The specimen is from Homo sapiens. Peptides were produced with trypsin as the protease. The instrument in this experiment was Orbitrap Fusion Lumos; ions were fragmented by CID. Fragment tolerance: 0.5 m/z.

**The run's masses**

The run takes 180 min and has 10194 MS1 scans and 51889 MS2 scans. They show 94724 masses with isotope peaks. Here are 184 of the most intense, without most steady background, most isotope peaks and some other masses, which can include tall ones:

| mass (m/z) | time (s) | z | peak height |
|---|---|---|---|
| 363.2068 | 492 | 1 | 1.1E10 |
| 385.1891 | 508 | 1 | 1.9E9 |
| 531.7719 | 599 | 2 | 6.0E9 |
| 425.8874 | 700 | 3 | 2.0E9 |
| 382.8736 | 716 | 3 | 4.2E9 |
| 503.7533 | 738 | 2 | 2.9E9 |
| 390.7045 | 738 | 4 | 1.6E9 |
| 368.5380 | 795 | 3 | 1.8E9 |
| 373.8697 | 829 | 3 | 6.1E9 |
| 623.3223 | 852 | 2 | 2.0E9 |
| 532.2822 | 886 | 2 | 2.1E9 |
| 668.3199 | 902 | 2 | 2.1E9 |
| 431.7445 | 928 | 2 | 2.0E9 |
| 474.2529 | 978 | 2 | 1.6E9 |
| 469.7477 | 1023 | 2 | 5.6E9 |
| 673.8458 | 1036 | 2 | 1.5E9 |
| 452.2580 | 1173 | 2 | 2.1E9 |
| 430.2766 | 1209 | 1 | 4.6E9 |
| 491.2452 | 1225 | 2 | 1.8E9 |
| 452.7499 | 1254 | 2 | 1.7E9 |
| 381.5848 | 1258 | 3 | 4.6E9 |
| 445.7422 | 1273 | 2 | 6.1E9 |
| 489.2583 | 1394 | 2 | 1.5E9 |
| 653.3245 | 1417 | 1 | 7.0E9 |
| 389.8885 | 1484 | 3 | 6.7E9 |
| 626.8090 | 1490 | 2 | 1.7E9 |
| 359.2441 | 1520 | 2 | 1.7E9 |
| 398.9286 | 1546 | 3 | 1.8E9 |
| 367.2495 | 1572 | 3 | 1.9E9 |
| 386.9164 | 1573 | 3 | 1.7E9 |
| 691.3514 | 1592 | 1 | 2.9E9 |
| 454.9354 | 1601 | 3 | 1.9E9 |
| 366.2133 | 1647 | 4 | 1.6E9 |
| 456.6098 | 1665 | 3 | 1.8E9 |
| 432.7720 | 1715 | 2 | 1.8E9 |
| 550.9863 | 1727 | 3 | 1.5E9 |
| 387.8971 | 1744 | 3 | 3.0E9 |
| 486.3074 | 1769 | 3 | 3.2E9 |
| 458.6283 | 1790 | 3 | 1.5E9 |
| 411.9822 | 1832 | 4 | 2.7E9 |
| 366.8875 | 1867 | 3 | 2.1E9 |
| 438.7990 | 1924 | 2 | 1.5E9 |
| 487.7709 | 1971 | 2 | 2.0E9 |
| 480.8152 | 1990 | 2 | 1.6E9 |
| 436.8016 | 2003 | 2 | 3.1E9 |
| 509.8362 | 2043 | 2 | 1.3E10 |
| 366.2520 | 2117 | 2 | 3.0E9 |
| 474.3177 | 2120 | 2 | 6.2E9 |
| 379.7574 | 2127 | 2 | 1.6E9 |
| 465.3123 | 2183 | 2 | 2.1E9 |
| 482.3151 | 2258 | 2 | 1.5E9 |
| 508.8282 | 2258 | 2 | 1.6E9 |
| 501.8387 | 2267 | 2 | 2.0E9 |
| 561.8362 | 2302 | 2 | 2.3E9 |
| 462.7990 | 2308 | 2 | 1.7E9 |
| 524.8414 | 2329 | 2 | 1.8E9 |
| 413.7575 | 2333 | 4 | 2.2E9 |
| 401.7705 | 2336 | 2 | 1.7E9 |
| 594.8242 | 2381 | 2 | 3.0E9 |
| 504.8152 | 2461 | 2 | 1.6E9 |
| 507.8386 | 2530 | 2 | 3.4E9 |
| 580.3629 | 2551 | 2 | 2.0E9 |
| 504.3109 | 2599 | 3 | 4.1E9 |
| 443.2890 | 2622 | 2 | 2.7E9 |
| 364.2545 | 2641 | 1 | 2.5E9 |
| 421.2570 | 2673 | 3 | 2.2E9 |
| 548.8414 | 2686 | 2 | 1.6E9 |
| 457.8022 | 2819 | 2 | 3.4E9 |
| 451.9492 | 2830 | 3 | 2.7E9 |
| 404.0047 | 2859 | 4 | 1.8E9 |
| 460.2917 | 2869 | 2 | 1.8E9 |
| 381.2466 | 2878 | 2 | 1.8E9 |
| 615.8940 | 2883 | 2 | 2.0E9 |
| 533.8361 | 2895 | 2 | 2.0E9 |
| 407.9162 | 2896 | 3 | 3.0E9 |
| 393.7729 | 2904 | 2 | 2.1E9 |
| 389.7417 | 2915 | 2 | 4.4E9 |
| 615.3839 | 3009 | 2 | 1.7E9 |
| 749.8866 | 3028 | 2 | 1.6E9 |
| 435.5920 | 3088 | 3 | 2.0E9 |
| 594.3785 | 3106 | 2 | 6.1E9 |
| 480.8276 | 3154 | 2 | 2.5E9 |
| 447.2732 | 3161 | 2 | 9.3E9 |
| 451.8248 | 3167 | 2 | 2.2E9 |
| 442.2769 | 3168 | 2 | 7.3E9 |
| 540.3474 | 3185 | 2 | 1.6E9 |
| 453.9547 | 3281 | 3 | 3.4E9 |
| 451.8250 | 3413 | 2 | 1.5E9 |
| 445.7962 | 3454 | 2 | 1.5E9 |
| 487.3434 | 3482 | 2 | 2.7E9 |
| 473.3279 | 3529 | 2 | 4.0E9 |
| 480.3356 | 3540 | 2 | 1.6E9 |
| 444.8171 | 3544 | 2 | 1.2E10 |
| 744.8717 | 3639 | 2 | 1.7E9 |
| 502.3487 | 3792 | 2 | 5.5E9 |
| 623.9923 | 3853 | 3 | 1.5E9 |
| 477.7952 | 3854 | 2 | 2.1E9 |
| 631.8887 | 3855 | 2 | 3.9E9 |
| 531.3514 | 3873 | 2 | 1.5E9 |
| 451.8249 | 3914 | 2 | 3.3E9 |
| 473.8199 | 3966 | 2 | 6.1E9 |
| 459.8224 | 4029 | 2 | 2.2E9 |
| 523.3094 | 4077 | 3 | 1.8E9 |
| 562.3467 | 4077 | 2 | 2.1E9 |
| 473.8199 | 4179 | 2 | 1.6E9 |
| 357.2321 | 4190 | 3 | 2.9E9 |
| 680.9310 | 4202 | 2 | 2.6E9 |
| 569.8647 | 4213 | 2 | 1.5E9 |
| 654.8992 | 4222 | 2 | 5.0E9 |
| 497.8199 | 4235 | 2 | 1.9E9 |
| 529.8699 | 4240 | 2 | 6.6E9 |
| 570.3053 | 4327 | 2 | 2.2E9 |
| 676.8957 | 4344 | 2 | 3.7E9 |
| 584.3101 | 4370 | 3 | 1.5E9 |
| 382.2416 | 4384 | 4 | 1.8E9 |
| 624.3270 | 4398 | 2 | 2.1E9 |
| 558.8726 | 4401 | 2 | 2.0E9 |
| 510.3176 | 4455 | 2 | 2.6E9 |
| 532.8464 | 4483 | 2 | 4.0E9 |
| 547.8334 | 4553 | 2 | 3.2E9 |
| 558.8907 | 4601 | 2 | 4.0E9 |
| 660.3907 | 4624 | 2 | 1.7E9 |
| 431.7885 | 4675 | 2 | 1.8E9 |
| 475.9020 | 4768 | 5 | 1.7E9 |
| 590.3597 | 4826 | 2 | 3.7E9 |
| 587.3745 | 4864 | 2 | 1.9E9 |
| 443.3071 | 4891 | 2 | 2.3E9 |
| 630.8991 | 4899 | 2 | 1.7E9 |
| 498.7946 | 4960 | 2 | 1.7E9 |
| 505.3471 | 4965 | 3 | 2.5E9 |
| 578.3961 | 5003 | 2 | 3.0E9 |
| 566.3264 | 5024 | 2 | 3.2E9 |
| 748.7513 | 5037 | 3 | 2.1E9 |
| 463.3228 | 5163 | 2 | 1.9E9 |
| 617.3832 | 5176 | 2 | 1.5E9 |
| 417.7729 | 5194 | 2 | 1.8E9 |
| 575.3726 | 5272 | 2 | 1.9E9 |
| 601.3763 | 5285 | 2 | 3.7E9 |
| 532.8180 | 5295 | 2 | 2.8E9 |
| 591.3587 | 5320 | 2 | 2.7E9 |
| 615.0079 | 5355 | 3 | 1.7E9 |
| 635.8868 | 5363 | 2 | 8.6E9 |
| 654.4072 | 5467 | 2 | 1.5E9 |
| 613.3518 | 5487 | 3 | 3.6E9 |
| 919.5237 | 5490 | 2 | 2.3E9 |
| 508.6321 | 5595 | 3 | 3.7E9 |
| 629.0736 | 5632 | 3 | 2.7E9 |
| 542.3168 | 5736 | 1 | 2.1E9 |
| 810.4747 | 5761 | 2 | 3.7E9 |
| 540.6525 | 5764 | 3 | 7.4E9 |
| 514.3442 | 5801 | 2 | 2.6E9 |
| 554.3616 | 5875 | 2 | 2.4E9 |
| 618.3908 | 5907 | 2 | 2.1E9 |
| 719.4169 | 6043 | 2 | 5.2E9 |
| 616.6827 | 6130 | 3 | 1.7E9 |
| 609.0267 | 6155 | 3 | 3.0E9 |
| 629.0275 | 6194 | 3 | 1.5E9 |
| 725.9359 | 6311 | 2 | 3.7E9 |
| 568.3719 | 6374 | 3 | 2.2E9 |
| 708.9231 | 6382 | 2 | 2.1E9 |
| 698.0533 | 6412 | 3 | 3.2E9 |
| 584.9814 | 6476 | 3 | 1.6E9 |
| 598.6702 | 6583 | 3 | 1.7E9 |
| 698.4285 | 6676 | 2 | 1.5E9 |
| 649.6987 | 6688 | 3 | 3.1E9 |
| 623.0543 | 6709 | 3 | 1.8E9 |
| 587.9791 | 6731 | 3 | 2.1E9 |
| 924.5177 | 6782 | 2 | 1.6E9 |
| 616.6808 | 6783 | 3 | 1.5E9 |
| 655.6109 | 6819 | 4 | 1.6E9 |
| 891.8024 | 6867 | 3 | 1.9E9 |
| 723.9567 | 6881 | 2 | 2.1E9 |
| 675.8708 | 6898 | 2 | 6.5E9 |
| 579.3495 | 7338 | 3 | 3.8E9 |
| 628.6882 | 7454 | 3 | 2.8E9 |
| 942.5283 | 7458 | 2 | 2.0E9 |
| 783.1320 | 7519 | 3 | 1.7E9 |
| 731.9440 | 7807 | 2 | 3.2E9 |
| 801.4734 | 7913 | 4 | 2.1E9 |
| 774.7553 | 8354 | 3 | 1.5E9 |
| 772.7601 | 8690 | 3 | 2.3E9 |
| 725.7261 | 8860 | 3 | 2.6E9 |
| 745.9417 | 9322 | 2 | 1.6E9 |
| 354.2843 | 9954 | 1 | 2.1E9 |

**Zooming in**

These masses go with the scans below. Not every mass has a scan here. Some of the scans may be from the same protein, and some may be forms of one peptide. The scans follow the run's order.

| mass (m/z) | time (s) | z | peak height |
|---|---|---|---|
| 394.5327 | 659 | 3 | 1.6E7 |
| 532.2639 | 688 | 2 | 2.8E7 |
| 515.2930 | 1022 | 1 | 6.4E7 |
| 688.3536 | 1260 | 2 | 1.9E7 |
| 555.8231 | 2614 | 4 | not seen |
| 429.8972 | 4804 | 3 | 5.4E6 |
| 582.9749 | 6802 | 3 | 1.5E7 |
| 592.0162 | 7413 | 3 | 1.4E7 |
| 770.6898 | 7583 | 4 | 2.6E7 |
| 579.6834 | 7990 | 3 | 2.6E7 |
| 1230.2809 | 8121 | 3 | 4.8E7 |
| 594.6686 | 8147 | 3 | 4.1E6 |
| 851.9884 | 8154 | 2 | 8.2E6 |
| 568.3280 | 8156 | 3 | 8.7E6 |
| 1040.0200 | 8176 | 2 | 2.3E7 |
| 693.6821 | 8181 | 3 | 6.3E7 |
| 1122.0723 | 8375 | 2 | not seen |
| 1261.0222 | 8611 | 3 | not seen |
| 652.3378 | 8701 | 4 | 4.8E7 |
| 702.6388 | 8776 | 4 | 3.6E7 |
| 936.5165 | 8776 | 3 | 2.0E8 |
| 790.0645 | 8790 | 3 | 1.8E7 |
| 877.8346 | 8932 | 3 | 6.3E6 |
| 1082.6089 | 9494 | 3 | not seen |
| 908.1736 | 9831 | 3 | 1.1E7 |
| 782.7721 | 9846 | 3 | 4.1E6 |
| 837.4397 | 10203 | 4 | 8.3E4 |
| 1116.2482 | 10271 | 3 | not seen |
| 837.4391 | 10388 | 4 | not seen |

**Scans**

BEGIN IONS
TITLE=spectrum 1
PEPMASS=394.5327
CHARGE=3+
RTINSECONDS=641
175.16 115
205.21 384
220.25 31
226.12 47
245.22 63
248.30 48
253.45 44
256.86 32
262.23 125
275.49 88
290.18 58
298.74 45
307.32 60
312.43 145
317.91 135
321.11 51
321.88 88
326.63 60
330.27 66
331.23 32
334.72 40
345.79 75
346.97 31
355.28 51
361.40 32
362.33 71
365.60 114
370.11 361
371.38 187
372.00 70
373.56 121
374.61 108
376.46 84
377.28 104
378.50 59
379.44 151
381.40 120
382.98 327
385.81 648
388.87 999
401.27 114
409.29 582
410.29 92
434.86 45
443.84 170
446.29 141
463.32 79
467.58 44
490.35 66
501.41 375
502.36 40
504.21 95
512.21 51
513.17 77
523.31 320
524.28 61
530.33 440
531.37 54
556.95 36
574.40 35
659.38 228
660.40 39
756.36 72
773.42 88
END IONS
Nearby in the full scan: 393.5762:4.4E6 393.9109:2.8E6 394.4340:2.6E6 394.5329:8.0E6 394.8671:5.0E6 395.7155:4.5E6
Ion assignments: [(175.16, "y1"), (409.29, "y3"), (205.21, "y3^2"), (523.31, "y4"), (262.23, "y4^2"), (401.27, "b2"), (530.33, "b3"), (659.38, "b4"), (330.27, "b4^2"), (773.42, "b5"), (504.21, "b7^2"), (317.91, "y5-H2O^2"), (388.87, "prec-H2O^3"), (410.29, "y3 iso1"), (524.28, "y4 iso1"), (531.37, "b3 iso1"), (660.40, "b4 iso1")]
Assignment: (tmt)-GNEENPHR
Confidence: 0.99

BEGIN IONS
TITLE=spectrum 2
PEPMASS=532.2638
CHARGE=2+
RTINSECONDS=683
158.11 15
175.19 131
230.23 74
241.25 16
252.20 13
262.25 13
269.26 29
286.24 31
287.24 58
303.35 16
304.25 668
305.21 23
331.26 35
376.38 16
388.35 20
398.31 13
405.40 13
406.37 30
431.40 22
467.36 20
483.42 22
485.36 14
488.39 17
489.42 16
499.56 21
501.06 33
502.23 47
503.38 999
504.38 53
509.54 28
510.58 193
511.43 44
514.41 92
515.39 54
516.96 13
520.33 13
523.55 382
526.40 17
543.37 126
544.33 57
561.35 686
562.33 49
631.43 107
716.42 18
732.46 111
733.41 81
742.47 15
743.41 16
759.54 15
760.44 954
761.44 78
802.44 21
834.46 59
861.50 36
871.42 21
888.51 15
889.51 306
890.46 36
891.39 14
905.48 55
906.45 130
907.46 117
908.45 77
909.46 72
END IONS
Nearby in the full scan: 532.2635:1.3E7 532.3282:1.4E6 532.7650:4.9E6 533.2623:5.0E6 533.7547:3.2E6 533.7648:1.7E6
Ion assignments: [(175.19, "y1"), (304.25, "y2"), (561.35, "y4"), (733.41, "y6"), (331.26, "b1"), (503.38, "b3"), (631.43, "b4"), (760.44, "b5"), (889.51, "b6"), (286.24, "y2-H2O"), (287.24, "y2-NH3"), (543.37, "y4-H2O"), (871.42, "b6-H2O"), (732.46, "a5"), (861.50, "a6"), (523.55, "prec-H2O^2"), (504.38, "b3 iso1"), (562.33, "y4 iso1"), (761.44, "b5 iso1"), (890.46, "b6 iso1")]
Assignment: (tmt)-TGDQEER
Confidence: 0.99

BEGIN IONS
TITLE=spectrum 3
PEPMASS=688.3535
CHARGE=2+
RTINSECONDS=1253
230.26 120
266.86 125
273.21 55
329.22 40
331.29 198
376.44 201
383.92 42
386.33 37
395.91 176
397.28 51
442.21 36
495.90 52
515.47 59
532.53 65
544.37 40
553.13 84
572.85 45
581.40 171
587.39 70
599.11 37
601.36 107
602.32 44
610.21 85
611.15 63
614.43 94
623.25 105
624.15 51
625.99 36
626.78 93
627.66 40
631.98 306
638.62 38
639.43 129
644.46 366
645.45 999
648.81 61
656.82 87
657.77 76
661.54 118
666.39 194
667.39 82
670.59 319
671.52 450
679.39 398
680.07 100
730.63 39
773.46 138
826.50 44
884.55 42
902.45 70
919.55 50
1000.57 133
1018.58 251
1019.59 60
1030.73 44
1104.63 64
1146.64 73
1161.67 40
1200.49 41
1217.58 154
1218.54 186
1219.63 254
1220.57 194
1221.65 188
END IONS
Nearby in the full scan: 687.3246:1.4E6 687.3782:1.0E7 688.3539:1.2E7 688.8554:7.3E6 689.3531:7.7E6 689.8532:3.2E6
Ion assignments: [(376.44, "y1"), (532.53, "y2"), (661.54, "y3"), (919.55, "y5"), (495.90, "y6^2"), (1104.63, "y8"), (553.13, "y8^2"), (1161.67, "y9"), (581.40, "y9^2"), (631.98, "y10^2"), (329.22, "b4"), (386.33, "b5"), (1000.57, "b10"), (644.46, "y3-NH3"), (773.46, "y4-NH3"), (1030.73, "y7-NH3"), (826.50, "b9-H2O"), (679.39, "prec-H2O^2")]
Assignment: (ac)-ATGGGAEEERK(tmt)
Confidence: 0.99

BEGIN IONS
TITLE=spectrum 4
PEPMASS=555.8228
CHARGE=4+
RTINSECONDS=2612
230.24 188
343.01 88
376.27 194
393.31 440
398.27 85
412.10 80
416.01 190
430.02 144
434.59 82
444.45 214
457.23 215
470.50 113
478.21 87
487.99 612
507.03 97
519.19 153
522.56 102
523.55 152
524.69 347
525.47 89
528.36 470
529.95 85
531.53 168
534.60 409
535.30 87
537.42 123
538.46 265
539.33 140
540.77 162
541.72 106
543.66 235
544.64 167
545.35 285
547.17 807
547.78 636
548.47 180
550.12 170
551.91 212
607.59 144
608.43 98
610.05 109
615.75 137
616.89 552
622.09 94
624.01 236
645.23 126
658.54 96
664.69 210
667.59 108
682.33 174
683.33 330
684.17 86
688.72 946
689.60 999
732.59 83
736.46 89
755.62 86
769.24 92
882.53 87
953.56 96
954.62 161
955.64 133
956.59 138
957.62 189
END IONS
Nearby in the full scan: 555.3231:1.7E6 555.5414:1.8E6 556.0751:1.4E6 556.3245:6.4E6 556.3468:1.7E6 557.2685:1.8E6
Ion assignments: [(376.27, "y1"), (487.99, "y5^2"), (769.24, "y10^2"), (343.01, "b4^2"), (430.02, "b6^2"), (624.01, "b9^2"), (667.59, "b10^2"), (956.59, "y5-H2O"), (957.62, "y5-NH3")]
Assignment: (tmt)-RQGISSMQESGPK(tmt)K(tmt)
Confidence: 0.95

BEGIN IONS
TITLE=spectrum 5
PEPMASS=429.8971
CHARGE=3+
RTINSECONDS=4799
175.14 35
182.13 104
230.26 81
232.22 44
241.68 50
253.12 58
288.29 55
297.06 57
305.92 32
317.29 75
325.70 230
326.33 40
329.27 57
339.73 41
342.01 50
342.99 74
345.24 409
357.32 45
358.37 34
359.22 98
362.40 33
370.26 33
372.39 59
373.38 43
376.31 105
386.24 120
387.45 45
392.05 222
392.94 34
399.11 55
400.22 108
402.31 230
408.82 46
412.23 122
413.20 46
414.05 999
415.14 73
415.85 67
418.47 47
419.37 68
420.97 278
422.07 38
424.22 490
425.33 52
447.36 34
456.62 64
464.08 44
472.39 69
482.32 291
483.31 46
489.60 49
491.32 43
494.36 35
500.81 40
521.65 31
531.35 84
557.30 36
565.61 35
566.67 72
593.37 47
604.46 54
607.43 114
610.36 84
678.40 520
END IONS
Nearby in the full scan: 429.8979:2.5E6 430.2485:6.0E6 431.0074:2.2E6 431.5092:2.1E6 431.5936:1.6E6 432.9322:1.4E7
Ion assignments: [(175.14, "y1"), (288.29, "y2"), (482.32, "y4"), (241.68, "y4^2"), (610.36, "y5"), (345.24, "b1"), (531.35, "b2"), (678.40, "b3"), (317.29, "a1"), (424.22, "prec-H2O^3"), (483.31, "y4 iso1")]
Assignment: (tmt)-DWFQGHLR
Confidence: 0.99

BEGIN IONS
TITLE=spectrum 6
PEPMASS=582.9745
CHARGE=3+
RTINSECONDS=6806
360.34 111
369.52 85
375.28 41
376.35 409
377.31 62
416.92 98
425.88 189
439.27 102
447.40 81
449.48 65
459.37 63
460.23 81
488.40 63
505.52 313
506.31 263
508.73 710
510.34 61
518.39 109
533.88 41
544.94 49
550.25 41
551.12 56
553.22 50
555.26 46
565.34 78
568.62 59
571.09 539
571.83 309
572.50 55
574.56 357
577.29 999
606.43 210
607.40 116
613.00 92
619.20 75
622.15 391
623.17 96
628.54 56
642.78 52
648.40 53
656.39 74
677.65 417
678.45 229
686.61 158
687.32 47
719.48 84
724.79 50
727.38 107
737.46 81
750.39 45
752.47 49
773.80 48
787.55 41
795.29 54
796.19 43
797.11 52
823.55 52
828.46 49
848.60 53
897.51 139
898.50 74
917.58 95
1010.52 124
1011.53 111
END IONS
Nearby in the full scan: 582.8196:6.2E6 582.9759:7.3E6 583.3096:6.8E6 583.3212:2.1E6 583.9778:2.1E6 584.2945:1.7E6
Ion assignments: [(376.35, "y1"), (505.52, "y2"), (606.43, "y3"), (737.46, "y4"), (369.52, "y4^2"), (425.88, "y5^2"), (750.39, "b5"), (897.51, "b6"), (449.48, "b6^2"), (1010.52, "b7"), (571.09, "b8^2"), (622.15, "b9^2"), (686.61, "b10^2"), (488.40, "y2-NH3"), (719.48, "y4-H2O"), (416.92, "y5-H2O^2"), (613.00, "b9-H2O^2"), (577.29, "prec-H2O^3"), (898.50, "b6 iso1")]
Assignment: (tmt)-FSDNGFLMTEK(tmt)
Confidence: 0.99

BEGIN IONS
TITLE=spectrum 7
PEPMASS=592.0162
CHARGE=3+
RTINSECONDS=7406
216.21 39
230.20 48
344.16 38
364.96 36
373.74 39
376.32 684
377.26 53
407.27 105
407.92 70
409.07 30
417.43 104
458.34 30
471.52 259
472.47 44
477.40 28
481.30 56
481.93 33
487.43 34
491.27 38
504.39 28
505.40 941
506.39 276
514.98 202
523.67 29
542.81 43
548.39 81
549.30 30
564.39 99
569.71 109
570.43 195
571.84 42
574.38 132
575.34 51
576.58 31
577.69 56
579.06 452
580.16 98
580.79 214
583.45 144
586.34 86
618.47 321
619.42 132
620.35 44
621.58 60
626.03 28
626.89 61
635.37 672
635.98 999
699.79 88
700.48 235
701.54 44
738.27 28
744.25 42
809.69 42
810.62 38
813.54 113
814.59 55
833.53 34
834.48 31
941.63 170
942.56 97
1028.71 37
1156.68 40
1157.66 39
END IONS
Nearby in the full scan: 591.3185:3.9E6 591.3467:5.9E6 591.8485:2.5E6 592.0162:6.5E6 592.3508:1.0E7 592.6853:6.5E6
Ion assignments: [(376.32, "y1"), (505.40, "y2"), (618.47, "y3"), (833.53, "y5"), (417.43, "y5^2"), (481.30, "y6^2"), (458.34, "b2"), (700.48, "b4"), (813.54, "b5"), (407.27, "b5^2"), (941.63, "b6"), (471.52, "b6^2"), (1028.71, "b7"), (514.98, "b7^2"), (1156.68, "b8"), (579.06, "b8^2"), (635.37, "b9^2"), (699.79, "b10^2"), (487.43, "y2-H2O"), (586.34, "prec-H2O^3"), (377.26, "y1 iso1"), (506.39, "y2 iso1"), (619.42, "y3 iso1"), (701.54, "b4 iso1"), (814.59, "b5 iso1"), (942.56, "b6 iso1")]
Assignment: (tmt)-LDELLQSQIEK(tmt)
Confidence: 0.99

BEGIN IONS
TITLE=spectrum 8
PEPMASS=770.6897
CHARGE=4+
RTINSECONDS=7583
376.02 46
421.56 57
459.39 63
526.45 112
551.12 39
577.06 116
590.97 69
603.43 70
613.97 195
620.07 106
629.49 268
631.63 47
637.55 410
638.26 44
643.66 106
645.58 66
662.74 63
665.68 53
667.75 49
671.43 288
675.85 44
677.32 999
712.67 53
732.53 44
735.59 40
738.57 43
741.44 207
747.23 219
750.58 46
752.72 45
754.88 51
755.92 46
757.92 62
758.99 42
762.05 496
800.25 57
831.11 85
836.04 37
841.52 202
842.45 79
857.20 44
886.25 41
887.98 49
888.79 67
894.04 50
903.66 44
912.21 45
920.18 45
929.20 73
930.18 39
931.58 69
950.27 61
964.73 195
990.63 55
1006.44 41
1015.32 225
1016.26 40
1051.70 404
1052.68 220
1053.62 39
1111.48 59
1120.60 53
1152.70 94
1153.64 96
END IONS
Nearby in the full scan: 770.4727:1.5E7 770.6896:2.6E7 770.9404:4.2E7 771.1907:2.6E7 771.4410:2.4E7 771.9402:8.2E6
Ion assignments: [(459.39, "y5"), (841.52, "y9"), (1051.70, "y11"), (526.45, "y11^2"), (1152.70, "y12"), (577.06, "y12^2"), (741.44, "y16^2"), (912.21, "y19^2"), (750.58, "b5"), (629.49, "b10^2"), (857.20, "b14^2"), (929.20, "b16^2"), (620.07, "b16^3"), (964.73, "b17^2"), (1015.32, "b18^2"), (677.32, "b18^3"), (747.23, "b20^3"), (637.55, "b17-H2O^3"), (643.66, "b17^3 or y7"), (842.45, "y9 iso1"), (1052.68, "y11 iso1")]
Assignment: (tmt)-RGHAVPPTLVPLMNGSATPLPTALGLGGR
Confidence: 0.90

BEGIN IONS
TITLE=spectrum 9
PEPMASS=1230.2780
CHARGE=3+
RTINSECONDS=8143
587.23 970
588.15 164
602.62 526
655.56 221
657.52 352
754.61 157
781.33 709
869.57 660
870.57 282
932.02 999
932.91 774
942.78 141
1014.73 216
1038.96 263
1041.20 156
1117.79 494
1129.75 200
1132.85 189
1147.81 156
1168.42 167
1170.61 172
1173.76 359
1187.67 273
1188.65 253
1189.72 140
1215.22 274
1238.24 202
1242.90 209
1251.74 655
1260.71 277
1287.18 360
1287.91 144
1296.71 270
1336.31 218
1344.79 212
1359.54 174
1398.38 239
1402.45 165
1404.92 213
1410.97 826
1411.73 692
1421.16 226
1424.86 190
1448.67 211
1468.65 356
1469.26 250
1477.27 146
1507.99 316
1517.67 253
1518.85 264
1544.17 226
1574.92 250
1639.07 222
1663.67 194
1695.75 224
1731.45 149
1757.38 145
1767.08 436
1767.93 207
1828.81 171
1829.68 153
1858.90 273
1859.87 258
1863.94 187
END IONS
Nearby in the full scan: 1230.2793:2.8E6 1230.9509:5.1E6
Ion assignments: [(1173.76, "y9"), (587.23, "y9^2"), (781.33, "y12^2"), (932.02, "y14^2"), (1117.79, "y17^2"), (1251.74, "y20^2"), (1287.18, "y21^2"), (1410.97, "y23^2"), (1468.65, "y24^2"), (1517.67, "y25^2"), (655.56, "b5"), (754.61, "b6"), (869.57, "b7"), (1187.67, "b10"), (870.57, "b7 iso1"), (1188.65, "b10 iso1")]
Assignment: (tmt)-ALGALVDSC(cam)APGLC(cam)PDWDSWDASK(tmt)PVTN(deam)AR
Confidence: 0.35

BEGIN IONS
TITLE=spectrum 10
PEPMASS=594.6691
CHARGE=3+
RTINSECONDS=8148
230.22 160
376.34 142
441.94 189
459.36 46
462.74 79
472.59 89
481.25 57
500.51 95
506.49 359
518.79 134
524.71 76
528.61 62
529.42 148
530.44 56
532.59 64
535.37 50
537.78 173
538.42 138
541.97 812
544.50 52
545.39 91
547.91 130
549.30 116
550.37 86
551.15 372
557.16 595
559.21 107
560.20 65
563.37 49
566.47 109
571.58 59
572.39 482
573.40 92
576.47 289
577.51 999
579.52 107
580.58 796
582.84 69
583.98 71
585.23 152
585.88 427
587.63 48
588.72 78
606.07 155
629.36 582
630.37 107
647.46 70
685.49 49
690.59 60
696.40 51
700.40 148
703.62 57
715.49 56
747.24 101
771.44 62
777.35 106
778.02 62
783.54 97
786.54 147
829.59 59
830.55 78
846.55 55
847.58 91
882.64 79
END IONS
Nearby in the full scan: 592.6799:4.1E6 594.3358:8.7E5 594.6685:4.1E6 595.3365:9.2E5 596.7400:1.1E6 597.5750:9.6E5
Ion assignments: [(572.39, "y5"), (629.36, "y6"), (700.40, "y7"), (771.44, "y8"), (500.51, "y10^2"), (557.16, "y11^2"), (783.54, "b5"), (882.64, "b6"), (506.49, "b7^2"), (541.97, "b8^2"), (577.51, "b9^2"), (606.07, "b10^2"), (747.24, "b13^2"), (529.42, "a3"), (441.94, "y9-H2O^2 or b6^2"), (573.40, "y5 iso1"), (630.37, "y6 iso1")]
Assignment: (tmt)-IVDLLVEAAGPGQDR
Confidence: 0.99

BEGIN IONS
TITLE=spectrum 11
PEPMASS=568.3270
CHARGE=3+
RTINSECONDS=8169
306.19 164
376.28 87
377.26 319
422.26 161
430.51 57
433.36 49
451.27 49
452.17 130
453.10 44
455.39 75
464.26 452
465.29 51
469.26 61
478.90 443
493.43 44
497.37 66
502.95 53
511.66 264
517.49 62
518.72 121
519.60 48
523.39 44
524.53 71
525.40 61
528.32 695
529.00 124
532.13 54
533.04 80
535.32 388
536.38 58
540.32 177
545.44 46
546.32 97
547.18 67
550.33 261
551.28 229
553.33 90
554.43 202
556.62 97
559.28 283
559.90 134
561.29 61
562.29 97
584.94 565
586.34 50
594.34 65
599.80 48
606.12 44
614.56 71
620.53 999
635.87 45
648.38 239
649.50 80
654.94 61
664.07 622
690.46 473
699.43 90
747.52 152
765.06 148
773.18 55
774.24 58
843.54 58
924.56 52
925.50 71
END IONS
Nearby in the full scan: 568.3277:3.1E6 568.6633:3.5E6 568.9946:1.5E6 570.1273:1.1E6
Ion assignments: [(306.19, "y2"), (377.26, "y3"), (464.26, "y4"), (535.32, "y5"), (648.38, "y6"), (747.52, "y7"), (559.28, "y11^2"), (586.34, "b4"), (843.54, "b7"), (478.90, "b8^2"), (528.32, "b9^2"), (584.94, "b10^2"), (620.53, "b11^2"), (664.07, "b12^2"), (699.43, "b13^2"), (765.06, "b14^2"), (550.33, "y11-H2O^2"), (497.37, "b3-H2O"), (690.46, "b13-H2O^2"), (465.29, "y4 iso1"), (536.38, "y5 iso1"), (649.50, "y6 iso1")]
Assignment: (tmt)-TPSASGLLVLASAMR
Confidence: 0.99

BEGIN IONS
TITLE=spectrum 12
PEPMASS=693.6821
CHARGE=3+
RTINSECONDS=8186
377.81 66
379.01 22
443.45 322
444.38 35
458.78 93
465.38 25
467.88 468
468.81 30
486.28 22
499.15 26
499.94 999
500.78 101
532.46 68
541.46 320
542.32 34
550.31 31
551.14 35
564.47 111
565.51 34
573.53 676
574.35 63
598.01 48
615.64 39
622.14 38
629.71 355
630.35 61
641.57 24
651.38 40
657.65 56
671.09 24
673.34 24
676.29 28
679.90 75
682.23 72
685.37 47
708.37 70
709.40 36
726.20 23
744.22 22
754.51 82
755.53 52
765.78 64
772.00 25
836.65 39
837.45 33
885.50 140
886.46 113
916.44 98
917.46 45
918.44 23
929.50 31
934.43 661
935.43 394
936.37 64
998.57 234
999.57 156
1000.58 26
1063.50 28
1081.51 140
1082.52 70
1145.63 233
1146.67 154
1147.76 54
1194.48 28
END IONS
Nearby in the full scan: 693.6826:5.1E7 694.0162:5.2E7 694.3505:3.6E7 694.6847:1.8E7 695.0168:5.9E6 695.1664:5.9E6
Ion assignments: [(550.31, "y4"), (651.38, "y5"), (708.37, "y6"), (934.43, "y8"), (467.88, "y8^2"), (1081.51, "y9"), (541.46, "y9^2"), (1194.48, "y10"), (754.51, "b4"), (885.50, "b5"), (443.45, "b5^2"), (998.57, "b6"), (499.94, "b6^2"), (1145.63, "b7"), (573.53, "b7^2"), (916.44, "y8-H2O"), (458.78, "y8-H2O^2"), (1063.50, "y9-H2O"), (564.47, "b7-H2O^2"), (709.40, "y6 iso1"), (917.46, "y8-H2O iso1"), (935.43, "y8 iso1"), (999.57, "b6 iso1"), (1082.52, "y9 iso1"), (1146.67, "b7 iso1")]
Assignment: (tmt)-WPQIMIFPEGTC(cam)TNR
Confidence: 0.99

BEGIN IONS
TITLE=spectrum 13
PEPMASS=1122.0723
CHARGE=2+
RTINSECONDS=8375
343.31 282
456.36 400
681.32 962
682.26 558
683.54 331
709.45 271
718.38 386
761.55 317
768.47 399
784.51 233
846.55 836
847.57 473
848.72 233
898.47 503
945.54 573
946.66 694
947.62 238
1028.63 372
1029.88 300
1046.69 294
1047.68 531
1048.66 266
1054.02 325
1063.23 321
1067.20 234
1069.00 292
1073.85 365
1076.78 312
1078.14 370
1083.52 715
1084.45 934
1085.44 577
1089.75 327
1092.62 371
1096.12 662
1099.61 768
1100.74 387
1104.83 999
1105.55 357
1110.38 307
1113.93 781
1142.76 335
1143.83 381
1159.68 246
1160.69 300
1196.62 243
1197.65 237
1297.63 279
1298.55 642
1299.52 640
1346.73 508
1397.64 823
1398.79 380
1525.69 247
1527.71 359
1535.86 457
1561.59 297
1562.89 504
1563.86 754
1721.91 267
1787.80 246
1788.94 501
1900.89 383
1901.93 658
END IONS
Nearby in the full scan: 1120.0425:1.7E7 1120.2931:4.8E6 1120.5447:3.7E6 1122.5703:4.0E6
Ion assignments: [(681.32, "y5"), (1083.52, "y9"), (1196.62, "y10"), (1297.63, "y11"), (1525.69, "y13"), (1787.80, "y15"), (1900.89, "y16"), (343.31, "b1"), (456.36, "b2"), (718.38, "b4"), (946.66, "b6"), (1047.68, "b7"), (1160.69, "b8"), (1346.73, "b10"), (1562.89, "b12"), (1142.76, "b8-H2O"), (682.26, "y5 iso1"), (947.62, "b6 iso1"), (1048.66, "b7 iso1")]
Assignment: (tmt)-ILFN(deam)EVTIGETDNMFNR
Confidence: 0.80
Not ruled out: (tmt)-ILFNEVTIGETDNMFN(deam)R (prob. 0.05)

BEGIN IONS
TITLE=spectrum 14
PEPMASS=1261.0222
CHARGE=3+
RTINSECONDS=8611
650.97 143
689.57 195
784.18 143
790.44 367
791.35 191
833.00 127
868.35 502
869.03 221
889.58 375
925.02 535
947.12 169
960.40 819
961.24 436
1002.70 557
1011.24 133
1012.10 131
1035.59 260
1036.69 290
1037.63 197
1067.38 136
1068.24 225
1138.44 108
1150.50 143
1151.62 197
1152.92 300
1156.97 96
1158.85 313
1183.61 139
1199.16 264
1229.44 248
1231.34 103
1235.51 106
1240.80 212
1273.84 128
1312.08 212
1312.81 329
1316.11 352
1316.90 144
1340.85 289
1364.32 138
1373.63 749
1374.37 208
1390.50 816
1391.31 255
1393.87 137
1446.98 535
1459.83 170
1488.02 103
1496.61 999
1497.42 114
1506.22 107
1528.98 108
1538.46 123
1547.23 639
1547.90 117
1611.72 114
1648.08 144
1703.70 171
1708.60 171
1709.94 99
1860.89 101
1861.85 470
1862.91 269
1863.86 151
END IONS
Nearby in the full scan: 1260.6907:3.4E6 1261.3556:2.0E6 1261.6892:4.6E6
Ion assignments: [(689.57, "y4"), (790.44, "y5"), (889.58, "y6"), (1002.70, "y7"), (1158.85, "y9"), (1273.84, "y10"), (1459.83, "y11"), (1648.08, "y13"), (1011.24, "b15^2"), (1312.08, "b20^2"), (1340.85, "b21^2"), (1390.50, "b22^2"), (1446.98, "b23^2"), (1496.61, "b24^2"), (1547.23, "b25^2"), (1703.70, "b28^2"), (1152.92, "b18-H2O^2"), (791.35, "y5 iso1")]
Assignment: (tmt)-K(tmt)ILGQEGDASYLASEISTWDGVIVTPSEK(tmt)
Confidence: 0.90

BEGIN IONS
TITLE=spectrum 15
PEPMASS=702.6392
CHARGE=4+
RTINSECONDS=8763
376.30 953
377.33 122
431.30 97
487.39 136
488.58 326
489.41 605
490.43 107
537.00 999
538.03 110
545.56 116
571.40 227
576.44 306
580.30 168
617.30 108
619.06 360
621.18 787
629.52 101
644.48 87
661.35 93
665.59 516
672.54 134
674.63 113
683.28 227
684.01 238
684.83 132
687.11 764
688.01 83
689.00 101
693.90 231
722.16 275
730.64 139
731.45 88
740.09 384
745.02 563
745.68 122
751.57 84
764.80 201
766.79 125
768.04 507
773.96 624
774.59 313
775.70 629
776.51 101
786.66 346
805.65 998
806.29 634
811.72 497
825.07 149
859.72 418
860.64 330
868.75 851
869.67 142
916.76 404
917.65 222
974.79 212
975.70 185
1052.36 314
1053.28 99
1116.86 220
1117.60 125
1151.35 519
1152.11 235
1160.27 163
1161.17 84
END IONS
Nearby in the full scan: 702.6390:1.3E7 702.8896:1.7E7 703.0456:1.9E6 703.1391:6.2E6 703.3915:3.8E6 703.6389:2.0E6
Ion assignments: [(376.30, "y1"), (489.41, "y2"), (576.44, "y3"), (431.30, "y5^2"), (545.56, "y7^2"), (619.06, "y8^2"), (740.09, "y10^2"), (775.70, "y11^2"), (825.07, "y12^2"), (868.75, "y13^2"), (773.96, "y18^3"), (617.30, "b3"), (665.59, "b10^2"), (722.16, "b11^2"), (786.66, "b12^2"), (916.76, "b14^2"), (1052.36, "b16^2"), (1116.86, "b17^2"), (1160.27, "b18^2 or y18^2"), (377.33, "y1 iso1"), (490.43, "y2 iso1")]
Assignment: (tmt)-QMQLENVSVALEFLDRESIK(tmt)
Confidence: 0.99

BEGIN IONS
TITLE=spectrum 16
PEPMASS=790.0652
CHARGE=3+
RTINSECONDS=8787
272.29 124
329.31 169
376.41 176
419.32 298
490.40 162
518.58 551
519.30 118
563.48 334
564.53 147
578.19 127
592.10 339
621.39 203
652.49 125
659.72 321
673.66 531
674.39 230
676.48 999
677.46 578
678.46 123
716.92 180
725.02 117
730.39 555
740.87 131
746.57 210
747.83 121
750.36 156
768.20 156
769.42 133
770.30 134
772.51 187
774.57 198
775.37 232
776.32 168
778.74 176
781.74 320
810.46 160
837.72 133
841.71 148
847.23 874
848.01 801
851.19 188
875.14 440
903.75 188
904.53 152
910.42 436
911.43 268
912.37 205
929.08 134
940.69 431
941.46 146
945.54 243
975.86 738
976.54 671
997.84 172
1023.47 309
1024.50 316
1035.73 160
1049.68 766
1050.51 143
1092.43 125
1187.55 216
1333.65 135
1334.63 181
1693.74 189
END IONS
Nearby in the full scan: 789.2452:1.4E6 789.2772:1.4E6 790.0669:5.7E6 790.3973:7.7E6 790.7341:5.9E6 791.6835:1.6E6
Ion assignments: [(272.29, "y2"), (419.32, "y3"), (490.40, "y4"), (621.39, "y5"), (750.36, "y6"), (910.42, "y7"), (1023.47, "y8"), (1333.65, "y10"), (725.02, "y11^2"), (847.23, "y13^2"), (903.75, "y14^2"), (329.31, "b1"), (563.48, "b3"), (676.48, "b4"), (1035.73, "b7"), (518.58, "b7^2"), (592.10, "b8^2"), (673.66, "b9^2"), (730.39, "b10^2"), (975.86, "b14^2"), (564.53, "b3 iso1"), (677.46, "b4 iso1"), (911.43, "y7 iso1")]
Assignment: (tmt)-VPHIPFDFYLC(cam)EMAFPR
Confidence: 0.99

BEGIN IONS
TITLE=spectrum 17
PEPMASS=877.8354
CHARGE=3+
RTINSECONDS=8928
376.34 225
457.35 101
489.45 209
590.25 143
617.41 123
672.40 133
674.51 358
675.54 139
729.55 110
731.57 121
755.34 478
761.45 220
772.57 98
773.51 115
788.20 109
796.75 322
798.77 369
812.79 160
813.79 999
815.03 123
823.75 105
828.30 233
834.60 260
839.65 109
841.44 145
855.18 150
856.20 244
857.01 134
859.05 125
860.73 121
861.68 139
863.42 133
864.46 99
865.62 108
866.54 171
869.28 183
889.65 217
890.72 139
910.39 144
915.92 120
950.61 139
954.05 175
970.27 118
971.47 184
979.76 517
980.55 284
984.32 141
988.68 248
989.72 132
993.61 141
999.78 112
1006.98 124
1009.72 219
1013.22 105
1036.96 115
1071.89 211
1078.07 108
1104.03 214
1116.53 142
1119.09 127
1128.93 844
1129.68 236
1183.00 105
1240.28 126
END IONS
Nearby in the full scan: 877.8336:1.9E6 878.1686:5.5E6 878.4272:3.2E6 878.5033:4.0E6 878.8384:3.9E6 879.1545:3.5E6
Ion assignments: [(376.34, "y1"), (489.45, "y2"), (617.41, "y3"), (674.51, "y4"), (761.45, "y5"), (889.65, "y6"), (988.68, "y7"), (457.35, "b2"), (993.61, "b8"), (729.55, "b11^2"), (979.76, "b16^2"), (1128.93, "b19^2"), (813.79, "b13-H2O^2"), (675.54, "y4 iso1"), (890.72, "y6 iso1"), (989.72, "y7 iso1")]
Assignment: (tmt)-QVPGGLVLWYDSVVQSGQLK(tmt)
Confidence: 0.90

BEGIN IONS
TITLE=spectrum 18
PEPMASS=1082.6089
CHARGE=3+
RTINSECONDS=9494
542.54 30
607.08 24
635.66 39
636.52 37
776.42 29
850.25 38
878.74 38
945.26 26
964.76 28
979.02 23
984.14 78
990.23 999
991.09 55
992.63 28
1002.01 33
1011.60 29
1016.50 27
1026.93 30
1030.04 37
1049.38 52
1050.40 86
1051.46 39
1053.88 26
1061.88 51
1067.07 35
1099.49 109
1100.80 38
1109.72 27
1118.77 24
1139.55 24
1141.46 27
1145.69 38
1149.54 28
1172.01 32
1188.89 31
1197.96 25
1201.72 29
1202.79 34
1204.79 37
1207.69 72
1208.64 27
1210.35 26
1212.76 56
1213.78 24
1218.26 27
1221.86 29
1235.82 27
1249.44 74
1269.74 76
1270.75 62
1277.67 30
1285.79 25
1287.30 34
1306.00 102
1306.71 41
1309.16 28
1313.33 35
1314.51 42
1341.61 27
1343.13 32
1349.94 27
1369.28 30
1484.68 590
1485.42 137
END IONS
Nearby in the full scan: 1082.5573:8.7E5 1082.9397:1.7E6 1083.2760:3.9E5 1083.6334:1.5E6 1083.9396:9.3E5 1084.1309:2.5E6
Ion assignments: [(1050.40, "y7"), (1149.54, "y8"), (1099.49, "b8"), (1269.74, "b10"), (1306.00, "b24^2"), (1484.68, "b25^2"), (1139.55, "b9-NH3"), (1051.46, "y7 iso1"), (1270.75, "b10 iso1")]
Assignment: (tmt)-TITDVINIGIGGSDLGPLMVTEALK(tmt)PY
Confidence: 0.60

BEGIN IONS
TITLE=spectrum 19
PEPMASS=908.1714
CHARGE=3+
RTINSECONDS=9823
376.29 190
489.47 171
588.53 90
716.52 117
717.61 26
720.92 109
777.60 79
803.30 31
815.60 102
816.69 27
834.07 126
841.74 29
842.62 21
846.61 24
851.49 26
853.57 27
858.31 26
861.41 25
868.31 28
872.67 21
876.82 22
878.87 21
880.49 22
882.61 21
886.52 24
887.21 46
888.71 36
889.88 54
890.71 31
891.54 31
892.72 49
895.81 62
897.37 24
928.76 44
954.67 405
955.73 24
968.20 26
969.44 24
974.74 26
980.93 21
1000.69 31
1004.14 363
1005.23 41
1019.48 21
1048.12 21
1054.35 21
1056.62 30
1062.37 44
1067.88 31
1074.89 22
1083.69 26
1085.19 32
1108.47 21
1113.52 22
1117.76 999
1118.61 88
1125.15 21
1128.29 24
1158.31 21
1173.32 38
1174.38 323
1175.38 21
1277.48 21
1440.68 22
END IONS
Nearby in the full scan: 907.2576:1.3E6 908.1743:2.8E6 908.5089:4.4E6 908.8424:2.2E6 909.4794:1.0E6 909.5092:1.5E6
Ion assignments: [(376.29, "y1"), (489.47, "y2"), (588.53, "y3"), (716.52, "y4"), (815.60, "y5"), (928.76, "y6"), (1440.68, "b10"), (720.92, "b10^2"), (777.60, "b11^2"), (834.07, "b12^2"), (954.67, "b14^2"), (1004.14, "b15^2"), (1174.38, "b18^2"), (1117.76, "b17^2 or y17^2"), (717.61, "y4 iso1"), (816.69, "y5 iso1")]
Assignment: (tmt)-QMSDEELSQYLLQLVQVLK(tmt)
Confidence: 0.99

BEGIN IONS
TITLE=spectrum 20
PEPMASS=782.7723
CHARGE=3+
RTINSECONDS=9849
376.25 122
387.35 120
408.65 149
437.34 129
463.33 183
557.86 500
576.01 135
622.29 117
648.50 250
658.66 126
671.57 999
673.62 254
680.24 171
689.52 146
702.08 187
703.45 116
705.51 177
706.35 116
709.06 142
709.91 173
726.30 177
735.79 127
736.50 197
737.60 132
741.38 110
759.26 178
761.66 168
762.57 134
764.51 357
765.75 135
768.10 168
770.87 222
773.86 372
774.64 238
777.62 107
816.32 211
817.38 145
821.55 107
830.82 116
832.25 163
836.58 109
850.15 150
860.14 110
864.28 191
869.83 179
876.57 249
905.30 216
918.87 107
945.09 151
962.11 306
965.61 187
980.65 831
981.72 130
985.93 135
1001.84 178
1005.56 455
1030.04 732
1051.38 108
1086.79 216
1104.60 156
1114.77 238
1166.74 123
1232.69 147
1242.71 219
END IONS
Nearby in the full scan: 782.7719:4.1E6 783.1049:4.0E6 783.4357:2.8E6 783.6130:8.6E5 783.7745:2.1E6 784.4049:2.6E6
Ion assignments: [(387.35, "y3"), (648.50, "y5"), (777.62, "y6"), (876.57, "y7"), (1005.56, "y8"), (1104.60, "y9"), (1232.69, "y10"), (673.62, "y11^2"), (703.45, "b4"), (1114.77, "b8"), (557.86, "b8^2"), (1242.71, "b9"), (671.57, "b10^2"), (850.15, "b13^2"), (980.65, "b15^2"), (1030.04, "b16^2"), (1086.79, "b17^2 or a8")]
Assignment: (tmt)-TMQLLGQLQVEVENFVLR
Confidence: 0.99

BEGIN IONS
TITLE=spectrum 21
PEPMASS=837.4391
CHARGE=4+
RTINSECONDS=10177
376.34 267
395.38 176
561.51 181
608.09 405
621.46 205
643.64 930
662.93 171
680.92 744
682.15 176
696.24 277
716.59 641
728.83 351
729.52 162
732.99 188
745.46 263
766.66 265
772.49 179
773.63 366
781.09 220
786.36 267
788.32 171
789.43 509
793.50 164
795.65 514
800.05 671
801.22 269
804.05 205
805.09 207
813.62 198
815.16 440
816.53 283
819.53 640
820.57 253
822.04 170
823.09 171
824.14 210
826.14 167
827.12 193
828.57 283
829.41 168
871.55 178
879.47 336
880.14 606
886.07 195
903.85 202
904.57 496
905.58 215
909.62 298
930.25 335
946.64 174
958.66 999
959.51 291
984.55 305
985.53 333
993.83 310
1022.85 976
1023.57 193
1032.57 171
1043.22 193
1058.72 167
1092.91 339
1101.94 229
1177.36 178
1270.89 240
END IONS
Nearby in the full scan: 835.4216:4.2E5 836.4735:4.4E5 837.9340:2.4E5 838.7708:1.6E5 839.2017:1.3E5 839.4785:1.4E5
Ion assignments: [(376.34, "y1"), (561.51, "y3"), (789.43, "y5"), (395.38, "y5^2"), (904.57, "y6"), (1032.57, "y7"), (879.47, "y14^2"), (930.25, "y15^2"), (958.66, "y16^2"), (1022.85, "y18^2"), (871.55, "b5"), (984.55, "b6"), (795.65, "b13^2"), (824.14, "b14^2"), (1101.94, "b19^2"), (772.49, "y5-NH3"), (815.16, "b14-H2O^2"), (1043.22, "b18-H2O^2"), (1270.89, "b22-H2O^2"), (786.36, "y12^2 or b13-H2O^2"), (993.83, "y17^2 or b17-H2O^2"), (905.58, "y6 iso1")]
Assignment: (tmt)-TTYFEIFTAGAGTGEVEVVIQDPMGQK(tmt)
Confidence: 0.99

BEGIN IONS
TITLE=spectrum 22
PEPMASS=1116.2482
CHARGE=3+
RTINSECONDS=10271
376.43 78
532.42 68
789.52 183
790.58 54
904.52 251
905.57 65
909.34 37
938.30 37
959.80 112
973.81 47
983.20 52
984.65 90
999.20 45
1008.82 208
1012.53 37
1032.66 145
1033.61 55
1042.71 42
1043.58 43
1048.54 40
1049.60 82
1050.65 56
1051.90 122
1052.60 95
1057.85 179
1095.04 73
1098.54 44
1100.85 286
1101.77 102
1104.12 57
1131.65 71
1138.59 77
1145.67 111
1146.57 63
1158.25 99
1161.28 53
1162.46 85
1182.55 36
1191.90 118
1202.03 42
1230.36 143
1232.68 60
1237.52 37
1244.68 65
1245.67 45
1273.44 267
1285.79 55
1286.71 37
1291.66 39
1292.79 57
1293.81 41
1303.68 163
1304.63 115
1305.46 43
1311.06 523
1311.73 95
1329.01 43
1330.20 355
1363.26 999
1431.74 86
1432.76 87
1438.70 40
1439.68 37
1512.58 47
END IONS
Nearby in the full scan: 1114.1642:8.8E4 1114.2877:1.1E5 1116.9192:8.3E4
The same neutral mass as scan 21, in a different charge state, but 2 min later. The peaks in common include that scan's b6, y1, y5, y6 and y7.
Ion assignments: [(376.43, "y1"), (789.52, "y5"), (904.52, "y6"), (1032.66, "y7"), (1145.67, "y8"), (1244.68, "y9"), (1057.85, "y19^2"), (984.65, "b6"), (1131.65, "b7"), (1232.68, "b8"), (1303.68, "b9"), (1431.74, "b11"), (1051.90, "b18^2"), (1158.25, "b20^2"), (1285.79, "b9-H2O"), (790.58, "y5 iso1"), (905.57, "y6 iso1"), (1033.61, "y7 iso1"), (1146.57, "y8 iso1"), (1245.67, "y9 iso1"), (1286.71, "b9-H2O iso1"), (1304.63, "b9 iso1"), (1432.76, "b11 iso1")]
Assignment: (tmt)-TTYFEIFTAGAGTGEVEVVIQDPMGQK(tmt)
Confidence: 0.90

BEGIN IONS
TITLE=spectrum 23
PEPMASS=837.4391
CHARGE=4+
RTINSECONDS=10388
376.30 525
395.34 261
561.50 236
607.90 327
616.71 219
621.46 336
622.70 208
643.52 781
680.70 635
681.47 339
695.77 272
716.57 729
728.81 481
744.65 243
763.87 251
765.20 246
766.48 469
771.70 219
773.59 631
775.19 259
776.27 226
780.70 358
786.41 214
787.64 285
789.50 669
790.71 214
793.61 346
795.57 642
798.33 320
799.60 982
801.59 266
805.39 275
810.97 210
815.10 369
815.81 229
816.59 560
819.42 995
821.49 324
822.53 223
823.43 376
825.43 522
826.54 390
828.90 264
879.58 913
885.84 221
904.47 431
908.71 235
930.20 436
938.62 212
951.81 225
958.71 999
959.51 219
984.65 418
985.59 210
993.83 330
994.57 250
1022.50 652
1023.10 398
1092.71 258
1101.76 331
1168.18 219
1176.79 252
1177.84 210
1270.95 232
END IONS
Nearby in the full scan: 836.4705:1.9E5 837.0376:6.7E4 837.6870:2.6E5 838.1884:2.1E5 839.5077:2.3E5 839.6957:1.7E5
Same precursor as scan 21, but 4 min later. The peaks in common include that scan's y3, y5, y5^2, y6, y14^2, y15^2, y16^2 and y18^2.
Ion assignments: [(376.30, "y1"), (561.50, "y3"), (789.50, "y5"), (395.34, "y5^2"), (904.47, "y6"), (879.58, "y14^2"), (930.20, "y15^2"), (958.71, "y16^2"), (1022.50, "y18^2"), (984.65, "b6"), (795.57, "b13^2"), (1101.76, "b19^2"), (815.10, "b14-H2O^2"), (1092.71, "b19-H2O^2"), (1270.95, "b22-H2O^2"), (786.41, "b13-H2O^2 or y12^2"), (993.83, "y17^2 or b17-H2O^2"), (985.59, "b6 iso1")]
Assignment: (tmt)-TTYFEIFTAGAGTGEVEVVIQDPMGQK(tmt)
Confidence: 0.90

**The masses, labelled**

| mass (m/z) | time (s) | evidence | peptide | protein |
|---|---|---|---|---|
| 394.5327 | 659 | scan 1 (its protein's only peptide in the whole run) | (tmt)-GNEENPHR | B4GALT3 (rests on one peptide) |
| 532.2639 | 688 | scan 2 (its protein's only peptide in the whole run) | (tmt)-TGDQEER | MLF2 (rests on one peptide) |
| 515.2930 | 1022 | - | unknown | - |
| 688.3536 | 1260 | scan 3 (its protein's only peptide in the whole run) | (ac)-ATGGGAEEERK(tmt) | ZCCHC3 (rests on one peptide) |
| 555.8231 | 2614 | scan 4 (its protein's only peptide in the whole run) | (tmt)-RQGISSMQESGPK(tmt)K(tmt) | GTF2E2 (rests on one peptide) |
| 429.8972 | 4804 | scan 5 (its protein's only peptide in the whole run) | (tmt)-DWFQGHLR | MYORG (rests on one peptide) |
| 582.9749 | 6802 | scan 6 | (tmt)-FSDNGFLMTEK(tmt) | MANBA |
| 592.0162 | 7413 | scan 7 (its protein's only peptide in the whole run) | (tmt)-LDELLQSQIEK(tmt) | PMS1 (rests on one peptide) |
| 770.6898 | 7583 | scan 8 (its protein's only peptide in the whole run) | (tmt)-RGHAVPPTLVPLMNGSATPLPTALGLGGR | IRF2BP2 (rests on one peptide) |
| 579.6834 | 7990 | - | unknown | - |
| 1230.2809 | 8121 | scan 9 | (tmt)-ALGALVDSC(cam)APGLC(cam)PDWDSWDASK(tmt)PVTN(deam)AR (only a guess) | FLNA, if the peptide is right |
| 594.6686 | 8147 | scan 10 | (tmt)-IVDLLVEAAGPGQDR | ENGASE |
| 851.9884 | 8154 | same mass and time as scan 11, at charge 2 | (tmt)-TPSASGLLVLASAMR | DNAAF5 |
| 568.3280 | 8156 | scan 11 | (tmt)-TPSASGLLVLASAMR | DNAAF5 |
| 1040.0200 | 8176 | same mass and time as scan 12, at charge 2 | (tmt)-WPQIMIFPEGTC(cam)TNR | LPCAT1 |
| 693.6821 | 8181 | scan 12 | (tmt)-WPQIMIFPEGTC(cam)TNR | LPCAT1 |
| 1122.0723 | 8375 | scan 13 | (tmt)-ILFN(deam)EVTIGETDNMFNR (uncertain) | MANBA |
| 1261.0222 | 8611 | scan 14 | (tmt)-K(tmt)ILGQEGDASYLASEISTWDGVIVTPSEK(tmt) | ILF2 |
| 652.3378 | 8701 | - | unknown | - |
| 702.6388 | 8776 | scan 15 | (tmt)-QMQLENVSVALEFLDRESIK(tmt) | FLNA (or a close relative) |
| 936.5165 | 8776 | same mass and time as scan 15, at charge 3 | (tmt)-QMQLENVSVALEFLDRESIK(tmt) | FLNA (or a close relative) |
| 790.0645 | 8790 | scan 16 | (tmt)-VPHIPFDFYLC(cam)EMAFPR | ILF2 |
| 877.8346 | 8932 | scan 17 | (tmt)-QVPGGLVLWYDSVVQSGQLK(tmt) | ENGASE |
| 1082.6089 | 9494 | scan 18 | (tmt)-TITDVINIGIGGSDLGPLMVTEALK(tmt)PY (uncertain) | GPI, if the peptide is right |
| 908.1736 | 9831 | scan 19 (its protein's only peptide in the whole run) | (tmt)-QMSDEELSQYLLQLVQVLK(tmt) | PIK3CB (rests on one peptide) |
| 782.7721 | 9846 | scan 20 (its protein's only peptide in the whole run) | (tmt)-TMQLLGQLQVEVENFVLR | VPS52 (rests on one peptide) |
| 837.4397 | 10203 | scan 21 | (tmt)-TTYFEIFTAGAGTGEVEVVIQDPMGQK(tmt) | FLNA |
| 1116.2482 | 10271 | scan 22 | (tmt)-TTYFEIFTAGAGTGEVEVVIQDPMGQK(tmt) | FLNA |
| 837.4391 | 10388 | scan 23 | (tmt)-TTYFEIFTAGAGTGEVEVVIQDPMGQK(tmt) | FLNA |

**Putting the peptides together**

- Scans 6 and 13: 2 peptides of Beta-mannosidase (MANBA, O00462). These scans cover residues 109-125 and 839-849 of its 879 residues.
- Scans 10 and 17: 2 peptides of Cytosolic endo-beta-N-acetylglucosaminidase (ENGASE, Q8NFI3). These scans cover residues 262-281 and 697-711 of its 743 residues.
- Scans 14 and 16: 2 peptides of Interleukin enhancer-binding factor 2 (ILF2, Q12905). These scans cover residues 27-43 and 328-356 of its 390 residues.
- Scans 15, 21, 22 and 23: 2 peptides of Filamin-A (FLNA, P21333). These scans cover residues 101-120 and 401-427 of its 2647 residues. 1 of the peptides could also come from a close relative. Scan 9 may belong here too.